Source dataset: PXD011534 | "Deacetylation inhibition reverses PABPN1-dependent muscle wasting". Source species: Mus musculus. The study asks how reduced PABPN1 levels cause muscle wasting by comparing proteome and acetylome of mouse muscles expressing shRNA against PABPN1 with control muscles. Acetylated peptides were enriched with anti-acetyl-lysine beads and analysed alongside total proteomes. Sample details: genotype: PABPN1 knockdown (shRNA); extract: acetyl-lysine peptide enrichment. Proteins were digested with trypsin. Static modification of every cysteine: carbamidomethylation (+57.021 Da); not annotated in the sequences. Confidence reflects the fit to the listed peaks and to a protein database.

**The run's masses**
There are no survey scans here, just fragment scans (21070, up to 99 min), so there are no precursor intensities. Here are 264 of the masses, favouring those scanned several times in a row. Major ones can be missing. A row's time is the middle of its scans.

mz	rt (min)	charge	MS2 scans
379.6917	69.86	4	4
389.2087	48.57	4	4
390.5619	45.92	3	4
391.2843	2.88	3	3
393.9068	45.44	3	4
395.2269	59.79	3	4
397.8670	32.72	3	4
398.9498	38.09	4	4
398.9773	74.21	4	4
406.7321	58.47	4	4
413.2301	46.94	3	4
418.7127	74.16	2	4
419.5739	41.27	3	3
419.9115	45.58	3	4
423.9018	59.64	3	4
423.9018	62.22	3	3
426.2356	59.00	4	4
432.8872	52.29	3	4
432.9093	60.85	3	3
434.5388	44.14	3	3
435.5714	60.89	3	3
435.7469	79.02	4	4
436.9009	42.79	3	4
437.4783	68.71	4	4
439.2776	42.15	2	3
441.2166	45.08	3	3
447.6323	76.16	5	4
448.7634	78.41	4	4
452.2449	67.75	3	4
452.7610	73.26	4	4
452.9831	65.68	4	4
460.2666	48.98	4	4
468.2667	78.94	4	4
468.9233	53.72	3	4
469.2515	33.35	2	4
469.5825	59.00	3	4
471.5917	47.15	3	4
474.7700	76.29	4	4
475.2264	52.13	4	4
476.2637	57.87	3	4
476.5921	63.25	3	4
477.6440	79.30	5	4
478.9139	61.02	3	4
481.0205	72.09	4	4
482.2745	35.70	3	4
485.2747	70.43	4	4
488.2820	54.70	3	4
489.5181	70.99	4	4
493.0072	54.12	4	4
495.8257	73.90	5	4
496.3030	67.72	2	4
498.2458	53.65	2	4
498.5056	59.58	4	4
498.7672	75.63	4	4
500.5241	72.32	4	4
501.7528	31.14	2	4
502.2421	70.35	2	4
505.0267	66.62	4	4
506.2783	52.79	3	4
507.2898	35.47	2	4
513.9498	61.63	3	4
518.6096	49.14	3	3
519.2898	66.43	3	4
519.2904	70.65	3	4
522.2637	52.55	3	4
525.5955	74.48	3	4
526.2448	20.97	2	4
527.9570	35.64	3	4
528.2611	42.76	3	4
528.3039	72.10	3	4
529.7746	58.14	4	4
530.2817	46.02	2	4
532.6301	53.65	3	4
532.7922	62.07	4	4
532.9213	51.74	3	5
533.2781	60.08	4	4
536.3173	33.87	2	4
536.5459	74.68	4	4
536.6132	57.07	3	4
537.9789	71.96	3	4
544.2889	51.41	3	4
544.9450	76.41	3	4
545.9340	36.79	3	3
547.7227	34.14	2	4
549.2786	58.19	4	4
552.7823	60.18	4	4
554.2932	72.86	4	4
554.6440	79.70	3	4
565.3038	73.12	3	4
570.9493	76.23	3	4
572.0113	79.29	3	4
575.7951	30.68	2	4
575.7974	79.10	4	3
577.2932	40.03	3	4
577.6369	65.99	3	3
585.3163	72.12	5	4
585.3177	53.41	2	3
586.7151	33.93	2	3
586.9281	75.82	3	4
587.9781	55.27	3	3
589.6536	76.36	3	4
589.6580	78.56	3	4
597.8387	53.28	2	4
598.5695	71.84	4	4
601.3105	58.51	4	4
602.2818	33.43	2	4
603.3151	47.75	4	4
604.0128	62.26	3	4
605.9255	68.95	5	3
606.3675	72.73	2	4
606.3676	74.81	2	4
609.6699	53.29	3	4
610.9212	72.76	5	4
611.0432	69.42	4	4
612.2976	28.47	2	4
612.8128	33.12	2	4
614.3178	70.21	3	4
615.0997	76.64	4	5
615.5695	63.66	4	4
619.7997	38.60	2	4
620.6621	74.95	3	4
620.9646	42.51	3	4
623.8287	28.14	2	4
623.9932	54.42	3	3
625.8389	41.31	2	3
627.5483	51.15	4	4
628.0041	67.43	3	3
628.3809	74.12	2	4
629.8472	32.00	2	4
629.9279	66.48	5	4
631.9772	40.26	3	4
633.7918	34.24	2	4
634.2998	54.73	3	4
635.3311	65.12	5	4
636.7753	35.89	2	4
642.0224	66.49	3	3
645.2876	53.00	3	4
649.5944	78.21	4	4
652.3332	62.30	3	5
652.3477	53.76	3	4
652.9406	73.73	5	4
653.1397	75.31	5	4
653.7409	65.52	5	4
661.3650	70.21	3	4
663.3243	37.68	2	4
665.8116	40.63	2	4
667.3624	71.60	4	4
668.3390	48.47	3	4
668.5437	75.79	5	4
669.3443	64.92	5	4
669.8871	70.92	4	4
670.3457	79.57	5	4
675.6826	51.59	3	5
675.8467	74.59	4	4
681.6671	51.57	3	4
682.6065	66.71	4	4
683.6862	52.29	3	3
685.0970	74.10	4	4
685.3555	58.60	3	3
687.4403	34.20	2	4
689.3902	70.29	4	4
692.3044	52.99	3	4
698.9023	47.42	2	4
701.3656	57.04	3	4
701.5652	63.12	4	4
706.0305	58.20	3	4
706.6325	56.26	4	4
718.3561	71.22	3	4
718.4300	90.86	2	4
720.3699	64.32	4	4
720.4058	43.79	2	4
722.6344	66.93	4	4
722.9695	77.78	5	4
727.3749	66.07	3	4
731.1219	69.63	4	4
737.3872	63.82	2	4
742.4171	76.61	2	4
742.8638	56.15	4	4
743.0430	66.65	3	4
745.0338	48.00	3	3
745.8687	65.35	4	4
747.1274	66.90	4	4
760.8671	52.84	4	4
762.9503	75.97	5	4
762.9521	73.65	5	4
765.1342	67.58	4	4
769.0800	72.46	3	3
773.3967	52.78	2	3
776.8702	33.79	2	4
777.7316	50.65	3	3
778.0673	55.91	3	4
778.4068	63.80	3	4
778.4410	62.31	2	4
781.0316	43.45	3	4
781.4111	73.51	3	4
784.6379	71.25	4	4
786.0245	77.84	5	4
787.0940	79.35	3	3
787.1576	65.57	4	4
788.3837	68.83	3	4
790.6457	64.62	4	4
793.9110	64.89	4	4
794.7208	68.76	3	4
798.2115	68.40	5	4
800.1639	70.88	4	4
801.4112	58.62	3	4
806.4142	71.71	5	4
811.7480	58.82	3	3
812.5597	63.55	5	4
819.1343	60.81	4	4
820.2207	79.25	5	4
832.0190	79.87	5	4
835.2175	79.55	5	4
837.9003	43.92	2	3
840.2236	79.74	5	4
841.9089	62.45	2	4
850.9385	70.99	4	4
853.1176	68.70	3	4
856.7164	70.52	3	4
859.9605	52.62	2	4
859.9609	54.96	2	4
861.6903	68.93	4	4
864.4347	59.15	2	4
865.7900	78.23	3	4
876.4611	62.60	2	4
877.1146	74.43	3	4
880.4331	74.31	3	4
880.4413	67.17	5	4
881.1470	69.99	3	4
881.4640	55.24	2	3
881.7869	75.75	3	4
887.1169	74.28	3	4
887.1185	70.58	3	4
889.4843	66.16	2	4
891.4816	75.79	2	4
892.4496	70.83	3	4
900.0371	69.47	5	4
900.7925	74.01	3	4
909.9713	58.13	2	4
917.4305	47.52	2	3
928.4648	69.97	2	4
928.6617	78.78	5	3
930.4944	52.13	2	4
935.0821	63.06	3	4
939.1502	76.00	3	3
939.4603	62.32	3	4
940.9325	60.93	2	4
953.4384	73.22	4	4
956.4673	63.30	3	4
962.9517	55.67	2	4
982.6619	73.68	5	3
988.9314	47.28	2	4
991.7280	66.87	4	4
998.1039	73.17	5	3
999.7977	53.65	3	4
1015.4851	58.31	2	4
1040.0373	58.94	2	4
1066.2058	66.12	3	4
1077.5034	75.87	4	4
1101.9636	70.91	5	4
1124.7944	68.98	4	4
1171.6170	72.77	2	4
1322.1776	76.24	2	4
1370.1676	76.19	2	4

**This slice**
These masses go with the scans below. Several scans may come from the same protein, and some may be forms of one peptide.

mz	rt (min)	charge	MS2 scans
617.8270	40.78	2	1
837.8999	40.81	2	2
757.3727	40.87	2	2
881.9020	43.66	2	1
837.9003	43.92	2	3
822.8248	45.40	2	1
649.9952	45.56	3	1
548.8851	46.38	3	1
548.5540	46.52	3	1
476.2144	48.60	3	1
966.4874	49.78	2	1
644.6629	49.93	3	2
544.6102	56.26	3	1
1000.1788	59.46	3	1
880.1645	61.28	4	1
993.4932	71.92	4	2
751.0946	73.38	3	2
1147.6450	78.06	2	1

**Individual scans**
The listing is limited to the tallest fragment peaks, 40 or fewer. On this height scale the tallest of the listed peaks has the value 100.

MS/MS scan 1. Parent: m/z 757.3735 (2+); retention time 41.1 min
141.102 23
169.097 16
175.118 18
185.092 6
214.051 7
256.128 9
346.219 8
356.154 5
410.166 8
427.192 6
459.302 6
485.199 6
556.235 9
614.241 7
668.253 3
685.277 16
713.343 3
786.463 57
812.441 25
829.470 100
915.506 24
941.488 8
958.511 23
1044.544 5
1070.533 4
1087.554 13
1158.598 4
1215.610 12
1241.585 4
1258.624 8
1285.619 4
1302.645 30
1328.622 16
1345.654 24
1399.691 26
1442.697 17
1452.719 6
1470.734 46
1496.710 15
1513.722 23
Sequences that fit:
* APSGNEEPCLLK[Carbamyl]R (strong)
Annotated peaks: 141.102 a2 | 169.097 b2 | 175.118 y1 | 185.092 internal-PS | 256.128 b3 | 346.219 y2 | 356.154 internal-PSGN | 410.166 b5-NH3 | 427.192 b5 | 459.302 y3 | 485.199 internal-PSGNE | 556.235 b6 | 614.241 internal-PSGNEE | 668.253 b7-NH3 | 685.277 b7 | 713.343 y12-NH3 2+ | 812.441 y6-NH3 | 829.470 y6 | 941.488 y7-NH3 | 958.511 y7 | 1070.533 y8-NH3 | 1087.554 y8 | 1241.585 y10-NH3 | 1258.624 y10 | 1328.622 y11-NH3 | 1345.654 y11 | 1442.697 y12

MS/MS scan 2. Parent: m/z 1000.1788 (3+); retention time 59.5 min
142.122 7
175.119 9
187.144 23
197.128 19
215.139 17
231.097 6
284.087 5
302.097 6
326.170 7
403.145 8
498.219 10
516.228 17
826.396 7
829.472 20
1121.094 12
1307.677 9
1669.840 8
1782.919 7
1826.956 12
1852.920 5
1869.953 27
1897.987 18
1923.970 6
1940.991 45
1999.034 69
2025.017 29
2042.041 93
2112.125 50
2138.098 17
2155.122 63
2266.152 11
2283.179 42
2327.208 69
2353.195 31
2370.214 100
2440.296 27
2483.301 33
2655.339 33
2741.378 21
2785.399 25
Sequences that fit:
* ITEGDLSQLTASIRAPSGNEEPCLLK[Carbamyl]R (moderate)
Annotated peaks: 175.119 y1 | 187.144 a2 | 197.128 b2-H2O | 215.139 b2 | 231.097 internal-TE | 284.087 internal-EGD-H2O | 302.097 internal-EGD | 326.170 b3-H2O | 403.145 internal-TEGD | 498.219 b5-H2O | 516.228 b5 | 826.396 b8-H2O | 829.472 y6 | 1669.840 y14 | 1782.919 y15 | 1852.920 y16-NH3 | 1869.953 y16 | 1923.970 y17-NH3 | 1940.991 y17 | 2025.017 y18-NH3 | 2042.041 y18 | 2138.098 y19-NH3 | 2155.122 y19 | 2266.152 y20-NH3 | 2283.179 y20 | 2353.195 y21-NH3 | 2370.214 y21 | 2483.301 y22 | 2655.339 y24

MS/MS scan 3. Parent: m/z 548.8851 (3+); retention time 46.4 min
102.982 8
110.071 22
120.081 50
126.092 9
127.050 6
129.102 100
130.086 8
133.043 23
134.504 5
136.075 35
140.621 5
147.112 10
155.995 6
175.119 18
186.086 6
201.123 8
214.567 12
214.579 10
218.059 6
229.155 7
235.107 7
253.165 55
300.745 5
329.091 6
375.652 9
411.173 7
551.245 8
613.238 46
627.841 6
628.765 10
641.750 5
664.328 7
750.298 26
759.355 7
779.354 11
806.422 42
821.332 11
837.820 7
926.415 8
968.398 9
Sequences that fit:
* CGQCK[Acetyl]FAHYCDR picked at isotope +1 (strong)
* CGQ[Deamidated]CK[Acetyl]FAHYCDR (very weak)
Annotated peaks for the first candidate: 110.071 H immonium | 120.081 F immonium | 126.092 K(ac)-NH3 immonium | 133.043 a1 | 136.075 Y immonium | 175.119 y1 | 186.086 internal-GQ | 218.059 b2 | 329.091 b3-NH3 | 375.652 y5 2+ | 411.173 y6 2+ | 613.238 y4 | 750.298 y5 | 821.332 y6 | 968.398 y7

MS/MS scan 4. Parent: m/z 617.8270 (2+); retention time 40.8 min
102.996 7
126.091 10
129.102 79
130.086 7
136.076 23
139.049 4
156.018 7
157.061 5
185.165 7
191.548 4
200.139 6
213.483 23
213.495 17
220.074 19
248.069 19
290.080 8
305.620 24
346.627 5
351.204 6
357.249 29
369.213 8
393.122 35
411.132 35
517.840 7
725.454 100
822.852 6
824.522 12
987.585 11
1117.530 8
Sequences that fit:
* CSYVPTK[Acetyl]PIK (strong)
Annotated peaks: 126.091 K(ac)-NH3 immonium | 129.102 y1-H2O | 130.086 y1-NH3 | 136.076 Y immonium | 220.074 a2 | 248.069 b2 | 351.204 internal-PTK[Acetyl]-H2O | 357.249 y3 | 369.213 internal-PTK[Acetyl] | 393.122 b3-H2O | 411.132 b3 | 725.454 y6 | 824.522 y7 | 987.585 y8

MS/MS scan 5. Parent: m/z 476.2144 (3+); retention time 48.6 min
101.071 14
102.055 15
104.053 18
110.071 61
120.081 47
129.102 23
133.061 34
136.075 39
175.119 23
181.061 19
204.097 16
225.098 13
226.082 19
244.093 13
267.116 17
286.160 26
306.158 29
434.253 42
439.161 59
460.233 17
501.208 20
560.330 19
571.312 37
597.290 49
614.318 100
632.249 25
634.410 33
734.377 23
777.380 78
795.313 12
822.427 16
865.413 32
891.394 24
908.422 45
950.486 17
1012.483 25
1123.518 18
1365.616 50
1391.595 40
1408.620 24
Sequences that fit: no reliable match

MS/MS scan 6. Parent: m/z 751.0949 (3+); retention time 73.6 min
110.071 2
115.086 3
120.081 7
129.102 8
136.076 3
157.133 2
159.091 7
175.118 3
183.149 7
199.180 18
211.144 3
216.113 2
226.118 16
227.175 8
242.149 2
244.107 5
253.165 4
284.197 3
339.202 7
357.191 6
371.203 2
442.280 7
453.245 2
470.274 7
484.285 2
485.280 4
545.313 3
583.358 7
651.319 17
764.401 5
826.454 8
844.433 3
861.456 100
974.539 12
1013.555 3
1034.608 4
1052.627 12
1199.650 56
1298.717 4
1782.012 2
Sequences that fit:
* LLGWIQNKVPQLPITNFNR (very strong)
Annotated peaks: 120.081 F immonium | 159.091 W immonium | 175.118 y1 | 183.149 internal-LP-CO | 199.180 a2 | 211.144 internal-LP | 216.113 internal-GW-CO | 226.118 internal-PQ | 227.175 b2 | 242.149 internal-IQ | 244.107 internal-GW | 284.197 b3 | 339.202 internal-PQL | 357.191 internal-LGW | 371.203 internal-QNK | 442.280 a4 | 470.274 b4 | 484.285 internal-IQNK | 583.358 b5 | 651.319 y5 | 764.401 y6 | 826.454 y14-NH3 2+ | 844.433 y7-NH3 | 861.456 y7 | 974.539 y8 | 1034.608 b9-H2O | 1052.627 b9 | 1199.650 y10 | 1298.717 y11 | 1782.012 y15

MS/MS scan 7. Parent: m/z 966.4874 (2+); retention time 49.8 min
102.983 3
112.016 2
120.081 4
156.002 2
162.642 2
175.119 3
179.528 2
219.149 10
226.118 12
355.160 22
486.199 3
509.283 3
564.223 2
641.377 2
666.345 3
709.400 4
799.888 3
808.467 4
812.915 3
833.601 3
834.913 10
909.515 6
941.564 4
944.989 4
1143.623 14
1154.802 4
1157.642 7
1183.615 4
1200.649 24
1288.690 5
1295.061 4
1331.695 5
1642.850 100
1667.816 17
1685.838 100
Sequences that fit:
* FVPQEMGPHTVTVK[Carbamyl]YR (strong)
Annotated peaks: 120.081 F immonium | 175.119 y1 | 219.149 a2 | 226.118 internal-PQ | 355.160 internal-PQE | 486.199 internal-PQEM | 509.283 y3 | 666.345 y11 2+ | 709.400 y5 | 808.467 y6 | 834.913 y14-NH3 2+ | 909.515 y7 | 1143.623 y9 | 1183.615 y10-NH3 | 1200.649 y10 | 1331.695 y11 | 1685.838 y14

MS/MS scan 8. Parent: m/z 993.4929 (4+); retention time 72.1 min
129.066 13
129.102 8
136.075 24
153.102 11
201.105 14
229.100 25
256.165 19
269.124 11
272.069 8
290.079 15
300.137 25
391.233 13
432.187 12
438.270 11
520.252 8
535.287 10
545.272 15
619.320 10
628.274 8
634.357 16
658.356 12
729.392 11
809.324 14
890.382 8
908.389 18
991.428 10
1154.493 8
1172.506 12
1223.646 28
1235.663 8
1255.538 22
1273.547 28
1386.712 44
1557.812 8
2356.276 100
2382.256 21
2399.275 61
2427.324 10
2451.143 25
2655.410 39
Sequences that fit:
* ECPEGHVVTYTPMAPGNYLIAIK[Carbamyl]YGGPQHIVGSPFK (weak)
Annotated peaks: 129.102 y1-H2O | 136.075 Y immonium | 201.105 internal-PM-CO | 229.100 internal-PM | 269.124 internal-PGN | 272.069 b2-H2O | 290.079 b2 | 300.137 internal-PMA | 391.233 y3 | 432.187 internal-PGNY | 520.252 internal-PEGHV | 535.287 y5 | 545.272 internal-PGNYL | 619.320 internal-PEGHVV | 628.274 b11-H2O 2+ | 634.357 y6 | 658.356 internal-PGNYLI | 809.324 b7 | 890.382 b8-H2O | 908.389 b8 | 991.428 b9-H2O | 1154.493 b10-H2O | 1172.506 b10 | 1223.646 y12 | 1235.663 y23 2+ | 1255.538 b11-H2O | 1273.547 b11 | 1386.712 y13 | 1557.812 y14 | 2382.256 y22-NH3 | 2399.275 y22

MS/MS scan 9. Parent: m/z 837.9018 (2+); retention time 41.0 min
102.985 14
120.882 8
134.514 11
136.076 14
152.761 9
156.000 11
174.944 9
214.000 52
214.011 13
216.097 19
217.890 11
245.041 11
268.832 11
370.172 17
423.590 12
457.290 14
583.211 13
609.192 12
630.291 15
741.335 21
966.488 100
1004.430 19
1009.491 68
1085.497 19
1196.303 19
Sequences that fit:
* GASYSSIPK[Acetyl]FSSDASK picked at isotope +1 (very weak)
* GASYSSIPKFSSDASK[Acetyl] picked at isotope +1 (very weak)
Annotated peaks for the first candidate: 136.076 Y immonium | 216.097 b3 | 741.335 y7

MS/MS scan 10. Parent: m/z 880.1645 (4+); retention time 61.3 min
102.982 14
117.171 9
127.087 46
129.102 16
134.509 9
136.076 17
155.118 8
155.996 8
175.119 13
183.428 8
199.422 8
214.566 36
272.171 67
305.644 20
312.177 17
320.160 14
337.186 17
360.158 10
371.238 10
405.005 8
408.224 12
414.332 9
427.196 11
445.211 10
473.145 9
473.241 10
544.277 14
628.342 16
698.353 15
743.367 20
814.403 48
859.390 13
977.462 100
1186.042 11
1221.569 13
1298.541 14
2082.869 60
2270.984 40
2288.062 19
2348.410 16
Sequences that fit:
* DNGDGTHTVHYTPATDGPYTVAVK[Acetyl]YADQEVPR picked at isotope +1 (strong)
Annotated peaks: 136.076 Y immonium | 175.119 y1 | 272.171 y2 | 371.238 y3 | 628.342 y5 | 743.367 y6 | 814.403 y7 | 977.462 y8 | 1298.541 b12 | 2082.869 b20-H2O | 2270.984 b22

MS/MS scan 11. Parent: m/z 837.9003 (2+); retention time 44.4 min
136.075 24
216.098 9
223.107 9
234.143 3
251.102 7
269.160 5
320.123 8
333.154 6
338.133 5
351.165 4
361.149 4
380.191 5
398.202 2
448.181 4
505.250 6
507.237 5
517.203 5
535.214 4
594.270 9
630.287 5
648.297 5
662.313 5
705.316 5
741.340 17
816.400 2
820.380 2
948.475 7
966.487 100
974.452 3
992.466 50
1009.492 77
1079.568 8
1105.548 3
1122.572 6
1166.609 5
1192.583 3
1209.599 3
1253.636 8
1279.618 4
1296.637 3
Sequences that fit:
* GASYSSIPK[Carbamyl]FSSDASK (strong)
Annotated peaks: 136.075 Y immonium | 216.098 b3 | 223.107 internal-SY-CO | 234.143 y2 | 251.102 internal-SY | 269.160 internal-PK[Carbamyl] | 320.123 internal-SYS-H2O | 338.133 internal-SYS | 361.149 b4-H2O | 448.181 b5-H2O | 505.250 y9 2+ | 507.237 y5 | 535.214 b6-H2O | 594.270 y6 | 648.297 b7-H2O | 705.316 internal-PK[Carbamyl]FSSD | 741.340 y7 | 992.466 y9-NH3 | 1009.492 y9 | 1105.548 y10-NH3 | 1122.572 y10 | 1192.583 y11-NH3 | 1209.599 y11 | 1279.618 y12-NH3 | 1296.637 y12

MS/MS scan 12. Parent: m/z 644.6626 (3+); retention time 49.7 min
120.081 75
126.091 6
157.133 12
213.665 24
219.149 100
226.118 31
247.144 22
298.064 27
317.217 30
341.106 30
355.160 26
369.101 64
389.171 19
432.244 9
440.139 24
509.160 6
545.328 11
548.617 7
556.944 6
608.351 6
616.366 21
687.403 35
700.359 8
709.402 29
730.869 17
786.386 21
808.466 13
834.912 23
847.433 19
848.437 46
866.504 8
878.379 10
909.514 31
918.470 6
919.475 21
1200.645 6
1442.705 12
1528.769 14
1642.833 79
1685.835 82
Sequences that fit:
* FVPQEMGPHTVTVK[Carbamyl]YR (weak)
Annotated peaks: 120.081 F immonium | 219.149 a2 | 226.118 internal-PQ | 247.144 b2 | 355.160 internal-PQE | 608.351 y4 | 709.402 y5 | 730.869 y12 2+ | 786.386 y13-NH3 2+ | 808.466 y6 | 834.912 y14-NH3 2+ | 909.514 y7 | 1200.645 y10 | 1685.835 y14

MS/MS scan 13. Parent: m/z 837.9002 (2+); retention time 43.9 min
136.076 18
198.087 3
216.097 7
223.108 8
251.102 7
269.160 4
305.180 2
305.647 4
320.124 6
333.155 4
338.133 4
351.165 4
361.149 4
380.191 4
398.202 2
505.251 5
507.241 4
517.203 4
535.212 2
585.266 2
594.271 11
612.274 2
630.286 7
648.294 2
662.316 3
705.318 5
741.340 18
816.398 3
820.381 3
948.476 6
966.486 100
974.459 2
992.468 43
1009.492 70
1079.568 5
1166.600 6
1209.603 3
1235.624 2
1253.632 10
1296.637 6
The same precursor as scan 11 and at about the same time. The peaks in common include scan 11's b3, y5, y6, y7, y9, y9 2+, y11 and y12.
Sequences that fit:
* GASYSSIPK[Carbamyl]FSSDASK (strong)
Annotated peaks: 136.076 Y immonium | 198.087 b3-H2O | 216.097 b3 | 223.108 internal-SY-CO | 251.102 internal-SY | 269.160 internal-PK[Carbamyl] | 305.180 y3 | 320.124 internal-SYS-H2O | 338.133 internal-SYS | 361.149 b4-H2O | 505.251 y9 2+ | 507.241 y5 | 535.212 b6-H2O | 594.271 y6 | 648.294 b7-H2O | 705.318 internal-PK[Carbamyl]FSSD | 741.340 y7 | 992.468 y9-NH3 | 1009.492 y9 | 1209.603 y11 | 1296.637 y12

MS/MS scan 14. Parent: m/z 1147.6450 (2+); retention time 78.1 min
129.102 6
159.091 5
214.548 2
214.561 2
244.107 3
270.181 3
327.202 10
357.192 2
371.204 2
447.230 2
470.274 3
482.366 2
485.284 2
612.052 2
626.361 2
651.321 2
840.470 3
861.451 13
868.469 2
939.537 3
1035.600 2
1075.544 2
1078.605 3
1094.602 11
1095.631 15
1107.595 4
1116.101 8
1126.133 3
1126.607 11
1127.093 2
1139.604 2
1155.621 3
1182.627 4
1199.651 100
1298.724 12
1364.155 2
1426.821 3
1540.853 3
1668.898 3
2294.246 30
Against scan 6, this peptide measures about 43.01 Da heavier. Recurring here: scan 6's y5, y7, y10 and y11. Moved by the same mass: that scan's b2 to 270.181, b3 to 327.202, b5 to 626.361, b9 to 1095.631.
Sequences that fit:
* [Carbamyl]-LLGWIQNKVPQLPITNFNR (strong)
Annotated peaks: 129.102 a1 | 159.091 W immonium | 244.107 internal-GW | 270.181 b2 | 327.202 b3 | 357.192 internal-LGW | 371.204 internal-QNK | 470.274 internal-LGWI | 626.361 b5 | 651.321 y5 | 840.470 a7 | 861.451 y7 | 868.469 b7 | 1078.605 b9-NH3 | 1095.631 b9 | 1182.627 y10-NH3 | 1199.651 y10 | 1298.724 y11 | 1426.821 y12 | 1540.853 y13 | 1668.898 y14

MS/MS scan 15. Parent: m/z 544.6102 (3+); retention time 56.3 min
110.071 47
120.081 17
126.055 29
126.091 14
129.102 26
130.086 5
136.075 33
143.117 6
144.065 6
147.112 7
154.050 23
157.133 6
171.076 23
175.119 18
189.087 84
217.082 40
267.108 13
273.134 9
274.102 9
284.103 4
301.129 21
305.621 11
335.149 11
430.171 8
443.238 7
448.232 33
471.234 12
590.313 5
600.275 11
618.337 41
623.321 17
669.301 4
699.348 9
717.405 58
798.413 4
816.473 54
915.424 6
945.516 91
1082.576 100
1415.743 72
Sequences that fit:
* SEGLYHEVVK[Acetyl]LCR (very strong)
Annotated peaks: 110.071 H immonium | 126.091 K(ac)-NH3 immonium | 136.075 Y immonium | 143.117 K(ac) immonium | 175.119 y1 | 189.087 a2 | 217.082 b2 | 267.108 internal-HE | 273.134 internal-YH-CO | 274.102 b3 | 301.129 internal-YH | 335.149 y2 | 430.171 internal-YHE | 448.232 y3 | 471.234 internal-GLYH | 618.337 y4 | 623.321 y9 2+ | 669.301 b6-H2O | 717.405 y5 | 816.473 y6 | 915.424 b8 | 945.516 y7 | 1082.576 y8 | 1415.743 y11

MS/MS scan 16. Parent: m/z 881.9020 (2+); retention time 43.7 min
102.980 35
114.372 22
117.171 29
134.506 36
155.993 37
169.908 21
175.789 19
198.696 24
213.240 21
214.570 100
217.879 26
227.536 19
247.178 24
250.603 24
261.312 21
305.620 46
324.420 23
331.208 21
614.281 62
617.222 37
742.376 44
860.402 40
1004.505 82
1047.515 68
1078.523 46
Sequences that fit:
* [Acetyl]-TPCEEVYVKHMGNR picked at isotope +1 (very weak)
Annotated peaks: 614.281 y5 | 742.376 y6 | 1004.505 y8

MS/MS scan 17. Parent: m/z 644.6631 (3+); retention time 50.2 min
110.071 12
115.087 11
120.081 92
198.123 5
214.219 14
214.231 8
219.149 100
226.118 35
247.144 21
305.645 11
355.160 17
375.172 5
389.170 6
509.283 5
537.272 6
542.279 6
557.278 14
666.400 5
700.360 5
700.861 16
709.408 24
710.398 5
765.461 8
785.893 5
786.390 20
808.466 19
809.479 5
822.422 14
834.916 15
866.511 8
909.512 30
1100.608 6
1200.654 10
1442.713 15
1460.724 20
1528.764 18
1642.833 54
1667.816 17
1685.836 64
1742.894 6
Sequences that fit:
* FVPQEMGPHTVTVK[Carbamyl]YR (weak)
Annotated peaks: 110.071 H immonium | 120.081 F immonium | 198.123 internal-PQ-CO | 219.149 a2 | 226.118 internal-PQ | 247.144 b2 | 355.160 internal-PQE | 509.283 y3 | 785.893 y13-H2O 2+ | 786.390 y13-NH3 2+ | 808.466 y6 | 834.916 y14-NH3 2+ | 909.512 y7 | 1200.654 y10 | 1442.713 y12-H2O | 1460.724 y12 | 1667.816 y14-H2O | 1685.836 y14

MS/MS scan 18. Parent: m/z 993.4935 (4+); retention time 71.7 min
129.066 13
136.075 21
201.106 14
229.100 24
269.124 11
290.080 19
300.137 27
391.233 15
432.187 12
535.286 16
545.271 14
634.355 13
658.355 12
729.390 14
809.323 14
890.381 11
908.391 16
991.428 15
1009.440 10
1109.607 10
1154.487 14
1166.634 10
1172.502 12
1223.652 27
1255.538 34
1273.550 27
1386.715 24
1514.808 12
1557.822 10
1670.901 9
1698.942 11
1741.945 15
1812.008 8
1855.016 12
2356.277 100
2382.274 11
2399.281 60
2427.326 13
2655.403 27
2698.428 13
Sequences that fit:
* ECPEGHVVTYTPMAPGNYLIAIK[Carbamyl]YGGPQHIVGSPFK (strong)
Annotated peaks: 136.075 Y immonium | 201.106 internal-PM-CO | 229.100 internal-PM | 269.124 internal-PGN | 290.080 b2 | 300.137 internal-PMA | 391.233 y3 | 432.187 internal-PGNY | 535.286 y5 | 545.271 internal-PGNYL | 634.355 y6 | 658.355 internal-PGNYLI | 809.323 b7 | 890.381 b8-H2O | 908.391 b8 | 991.428 b9-H2O | 1009.440 b9 | 1109.607 y10 | 1154.487 b10-H2O | 1166.634 y11 | 1172.502 b10 | 1223.652 y12 | 1255.538 b11-H2O | 1273.550 b11 | 1386.715 y13 | 1557.822 y14 | 1670.901 y15 | 1741.945 y16 | 1855.016 y17 | 2382.274 y22-NH3 | 2399.281 y22 | 2698.428 y25

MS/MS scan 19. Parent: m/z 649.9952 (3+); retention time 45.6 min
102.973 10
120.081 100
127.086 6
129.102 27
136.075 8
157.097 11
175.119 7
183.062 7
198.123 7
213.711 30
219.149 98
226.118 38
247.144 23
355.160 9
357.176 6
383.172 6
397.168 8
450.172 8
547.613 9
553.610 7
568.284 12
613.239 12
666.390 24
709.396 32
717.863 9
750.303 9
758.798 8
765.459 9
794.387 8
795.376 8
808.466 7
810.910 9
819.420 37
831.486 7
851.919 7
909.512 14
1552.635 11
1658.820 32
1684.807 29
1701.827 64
Sequences that fit:
* FVPQEM[Oxidation]GPHTVTVK[Carbamyl]YR (very weak)
Annotated peaks: 120.081 F immonium | 136.075 Y immonium | 175.119 y1 | 198.123 internal-PQ-CO | 219.149 a2 | 226.118 internal-PQ | 247.144 b2 | 355.160 internal-PQE | 709.396 y5 | 794.387 y13-NH3 2+ | 808.466 y6 | 909.512 y7 | 1684.807 y14-NH3 | 1701.827 y14

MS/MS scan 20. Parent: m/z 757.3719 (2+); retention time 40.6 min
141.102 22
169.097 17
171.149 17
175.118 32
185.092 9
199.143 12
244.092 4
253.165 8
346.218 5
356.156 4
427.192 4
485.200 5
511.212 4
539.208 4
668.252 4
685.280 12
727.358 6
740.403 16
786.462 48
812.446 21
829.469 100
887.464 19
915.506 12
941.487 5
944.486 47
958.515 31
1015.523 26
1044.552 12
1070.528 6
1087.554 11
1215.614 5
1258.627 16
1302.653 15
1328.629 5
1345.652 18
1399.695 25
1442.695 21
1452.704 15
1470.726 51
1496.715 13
The same precursor as scan 1 and at about the same time. The peaks in common include scan 1's y1, y2, y6, y7, y8, y10, y11 and y12.
Sequences that fit:
* APSGNEEPCLLK[Carbamyl]R (strong)
Annotated peaks: 141.102 a2 | 169.097 b2 | 175.118 y1 | 185.092 internal-PS | 244.092 internal-NE | 346.218 y2 | 356.156 internal-PSGN | 427.192 b5 | 485.200 internal-PSGNE | 539.208 b6-NH3 | 668.252 b7-NH3 | 685.280 b7 | 812.446 y6-NH3 | 829.469 y6 | 941.487 y7-NH3 | 958.515 y7 | 1070.528 y8-NH3 | 1087.554 y8 | 1258.627 y10 | 1328.629 y11-NH3 | 1345.652 y11 | 1442.695 y12

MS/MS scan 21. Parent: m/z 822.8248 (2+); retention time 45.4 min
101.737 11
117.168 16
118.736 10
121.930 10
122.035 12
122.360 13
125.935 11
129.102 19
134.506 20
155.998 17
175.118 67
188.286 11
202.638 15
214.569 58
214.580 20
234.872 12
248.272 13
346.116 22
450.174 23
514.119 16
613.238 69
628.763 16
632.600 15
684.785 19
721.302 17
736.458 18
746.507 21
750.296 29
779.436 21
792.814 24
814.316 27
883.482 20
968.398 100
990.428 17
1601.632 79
Sequences that fit:
* CGQCK[Acetyl]FAHYCDR picked at isotope +1 (very strong)
Annotated peaks: 175.118 y1 | 346.116 b3 | 450.174 y3 | 613.238 y4 | 750.296 y5 | 968.398 y7

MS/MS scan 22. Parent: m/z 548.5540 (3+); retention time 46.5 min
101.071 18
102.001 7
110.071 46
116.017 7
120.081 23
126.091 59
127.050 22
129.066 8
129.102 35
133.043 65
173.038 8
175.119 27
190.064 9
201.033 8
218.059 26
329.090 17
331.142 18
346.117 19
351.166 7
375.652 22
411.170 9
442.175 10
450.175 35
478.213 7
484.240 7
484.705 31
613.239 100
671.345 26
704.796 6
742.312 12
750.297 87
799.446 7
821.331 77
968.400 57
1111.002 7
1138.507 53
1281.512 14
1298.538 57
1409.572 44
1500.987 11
Sequences that fit:
* CGQCK[Acetyl]FAHYCDR (very strong)
Annotated peaks: 101.071 Q immonium | 110.071 H immonium | 120.081 F immonium | 126.091 K(ac)-NH3 immonium | 133.043 a1 | 175.119 y1 | 190.064 a2 | 218.059 b2 | 329.090 b3-NH3 | 331.142 internal-CK[Acetyl] | 346.117 b3 | 375.652 y5 2+ | 411.170 y6 2+ | 450.175 y3 | 478.213 internal-CK[Acetyl]F | 484.705 y7 2+ | 613.239 y4 | 704.796 y10-H2O 2+ | 742.312 y11 2+ | 750.297 y5 | 821.331 y6 | 968.400 y7 | 1138.507 y8 | 1281.512 y9-NH3 | 1298.538 y9 | 1409.572 y10-NH3

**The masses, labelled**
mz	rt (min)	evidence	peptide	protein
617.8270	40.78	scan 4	CSYVPTK[Acetyl]PIK	Flnc
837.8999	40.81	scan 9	GASYSSIPK[Acetyl]FSSDASK picked at isotope +1 (only a guess)	Flnc, if the peptide is right
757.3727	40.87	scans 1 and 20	APSGNEEPCLLK[Carbamyl]R	Flnc
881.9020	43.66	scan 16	[Acetyl]-TPCEEVYVKHMGNR picked at isotope +1 (only a guess)	Flnc, if the peptide is right
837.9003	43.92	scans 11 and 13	GASYSSIPK[Carbamyl]FSSDASK	Flnc
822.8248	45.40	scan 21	CGQCK[Acetyl]FAHYCDR picked at isotope +1	Smyd1
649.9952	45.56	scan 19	FVPQEM[Oxidation]GPHTVTVK[Carbamyl]YR (only a guess)	Flnc, if the peptide is right
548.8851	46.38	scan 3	CGQCK[Acetyl]FAHYCDR picked at isotope +1	Smyd1
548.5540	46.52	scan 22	CGQCK[Acetyl]FAHYCDR	Smyd1
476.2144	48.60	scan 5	unknown	-
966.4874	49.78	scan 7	FVPQEMGPHTVTVK[Carbamyl]YR	Flnc
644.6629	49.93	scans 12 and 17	FVPQEMGPHTVTVK[Carbamyl]YR (only a guess)	Flnc, if the peptide is right
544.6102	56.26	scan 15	SEGLYHEVVK[Acetyl]LCR	Smyd1
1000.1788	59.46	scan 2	ITEGDLSQLTASIRAPSGNEEPCLLK[Carbamyl]R (uncertain)	Flnc, if the peptide is right
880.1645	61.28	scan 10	DNGDGTHTVHYTPATDGPYTVAVK[Acetyl]YADQEVPR picked at isotope +1	Flnc
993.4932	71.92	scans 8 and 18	ECPEGHVVTYTPMAPGNYLIAIK[Carbamyl]YGGPQHIVGSPFK	Flnc
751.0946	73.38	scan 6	LLGWIQNKVPQLPITNFNR	Flnc
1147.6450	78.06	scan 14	[Carbamyl]-LLGWIQNKVPQLPITNFNR	Flnc

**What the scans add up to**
- Scans 1, 4, 6, 7, 10, 11, 13, 14, 18 and 20: 7 peptides of Filamin-C (Flnc, Q8VHX6). These scans cover residues 166-184, 729-738, 1496-1527, 1984-1996, 2279-2294, 2555-2590 and 2623-2638 of its 2726 residues. Scans 2, 8, 9, 12, 16, 17 and 19 may belong here too.
- Scans 3, 15, 21 and 22: 2 peptides of Histone-lysine N-methyltransferase Smyd1 (Smyd1, P97443). These scans cover residues 65-76 and 321-333 of its 490 residues.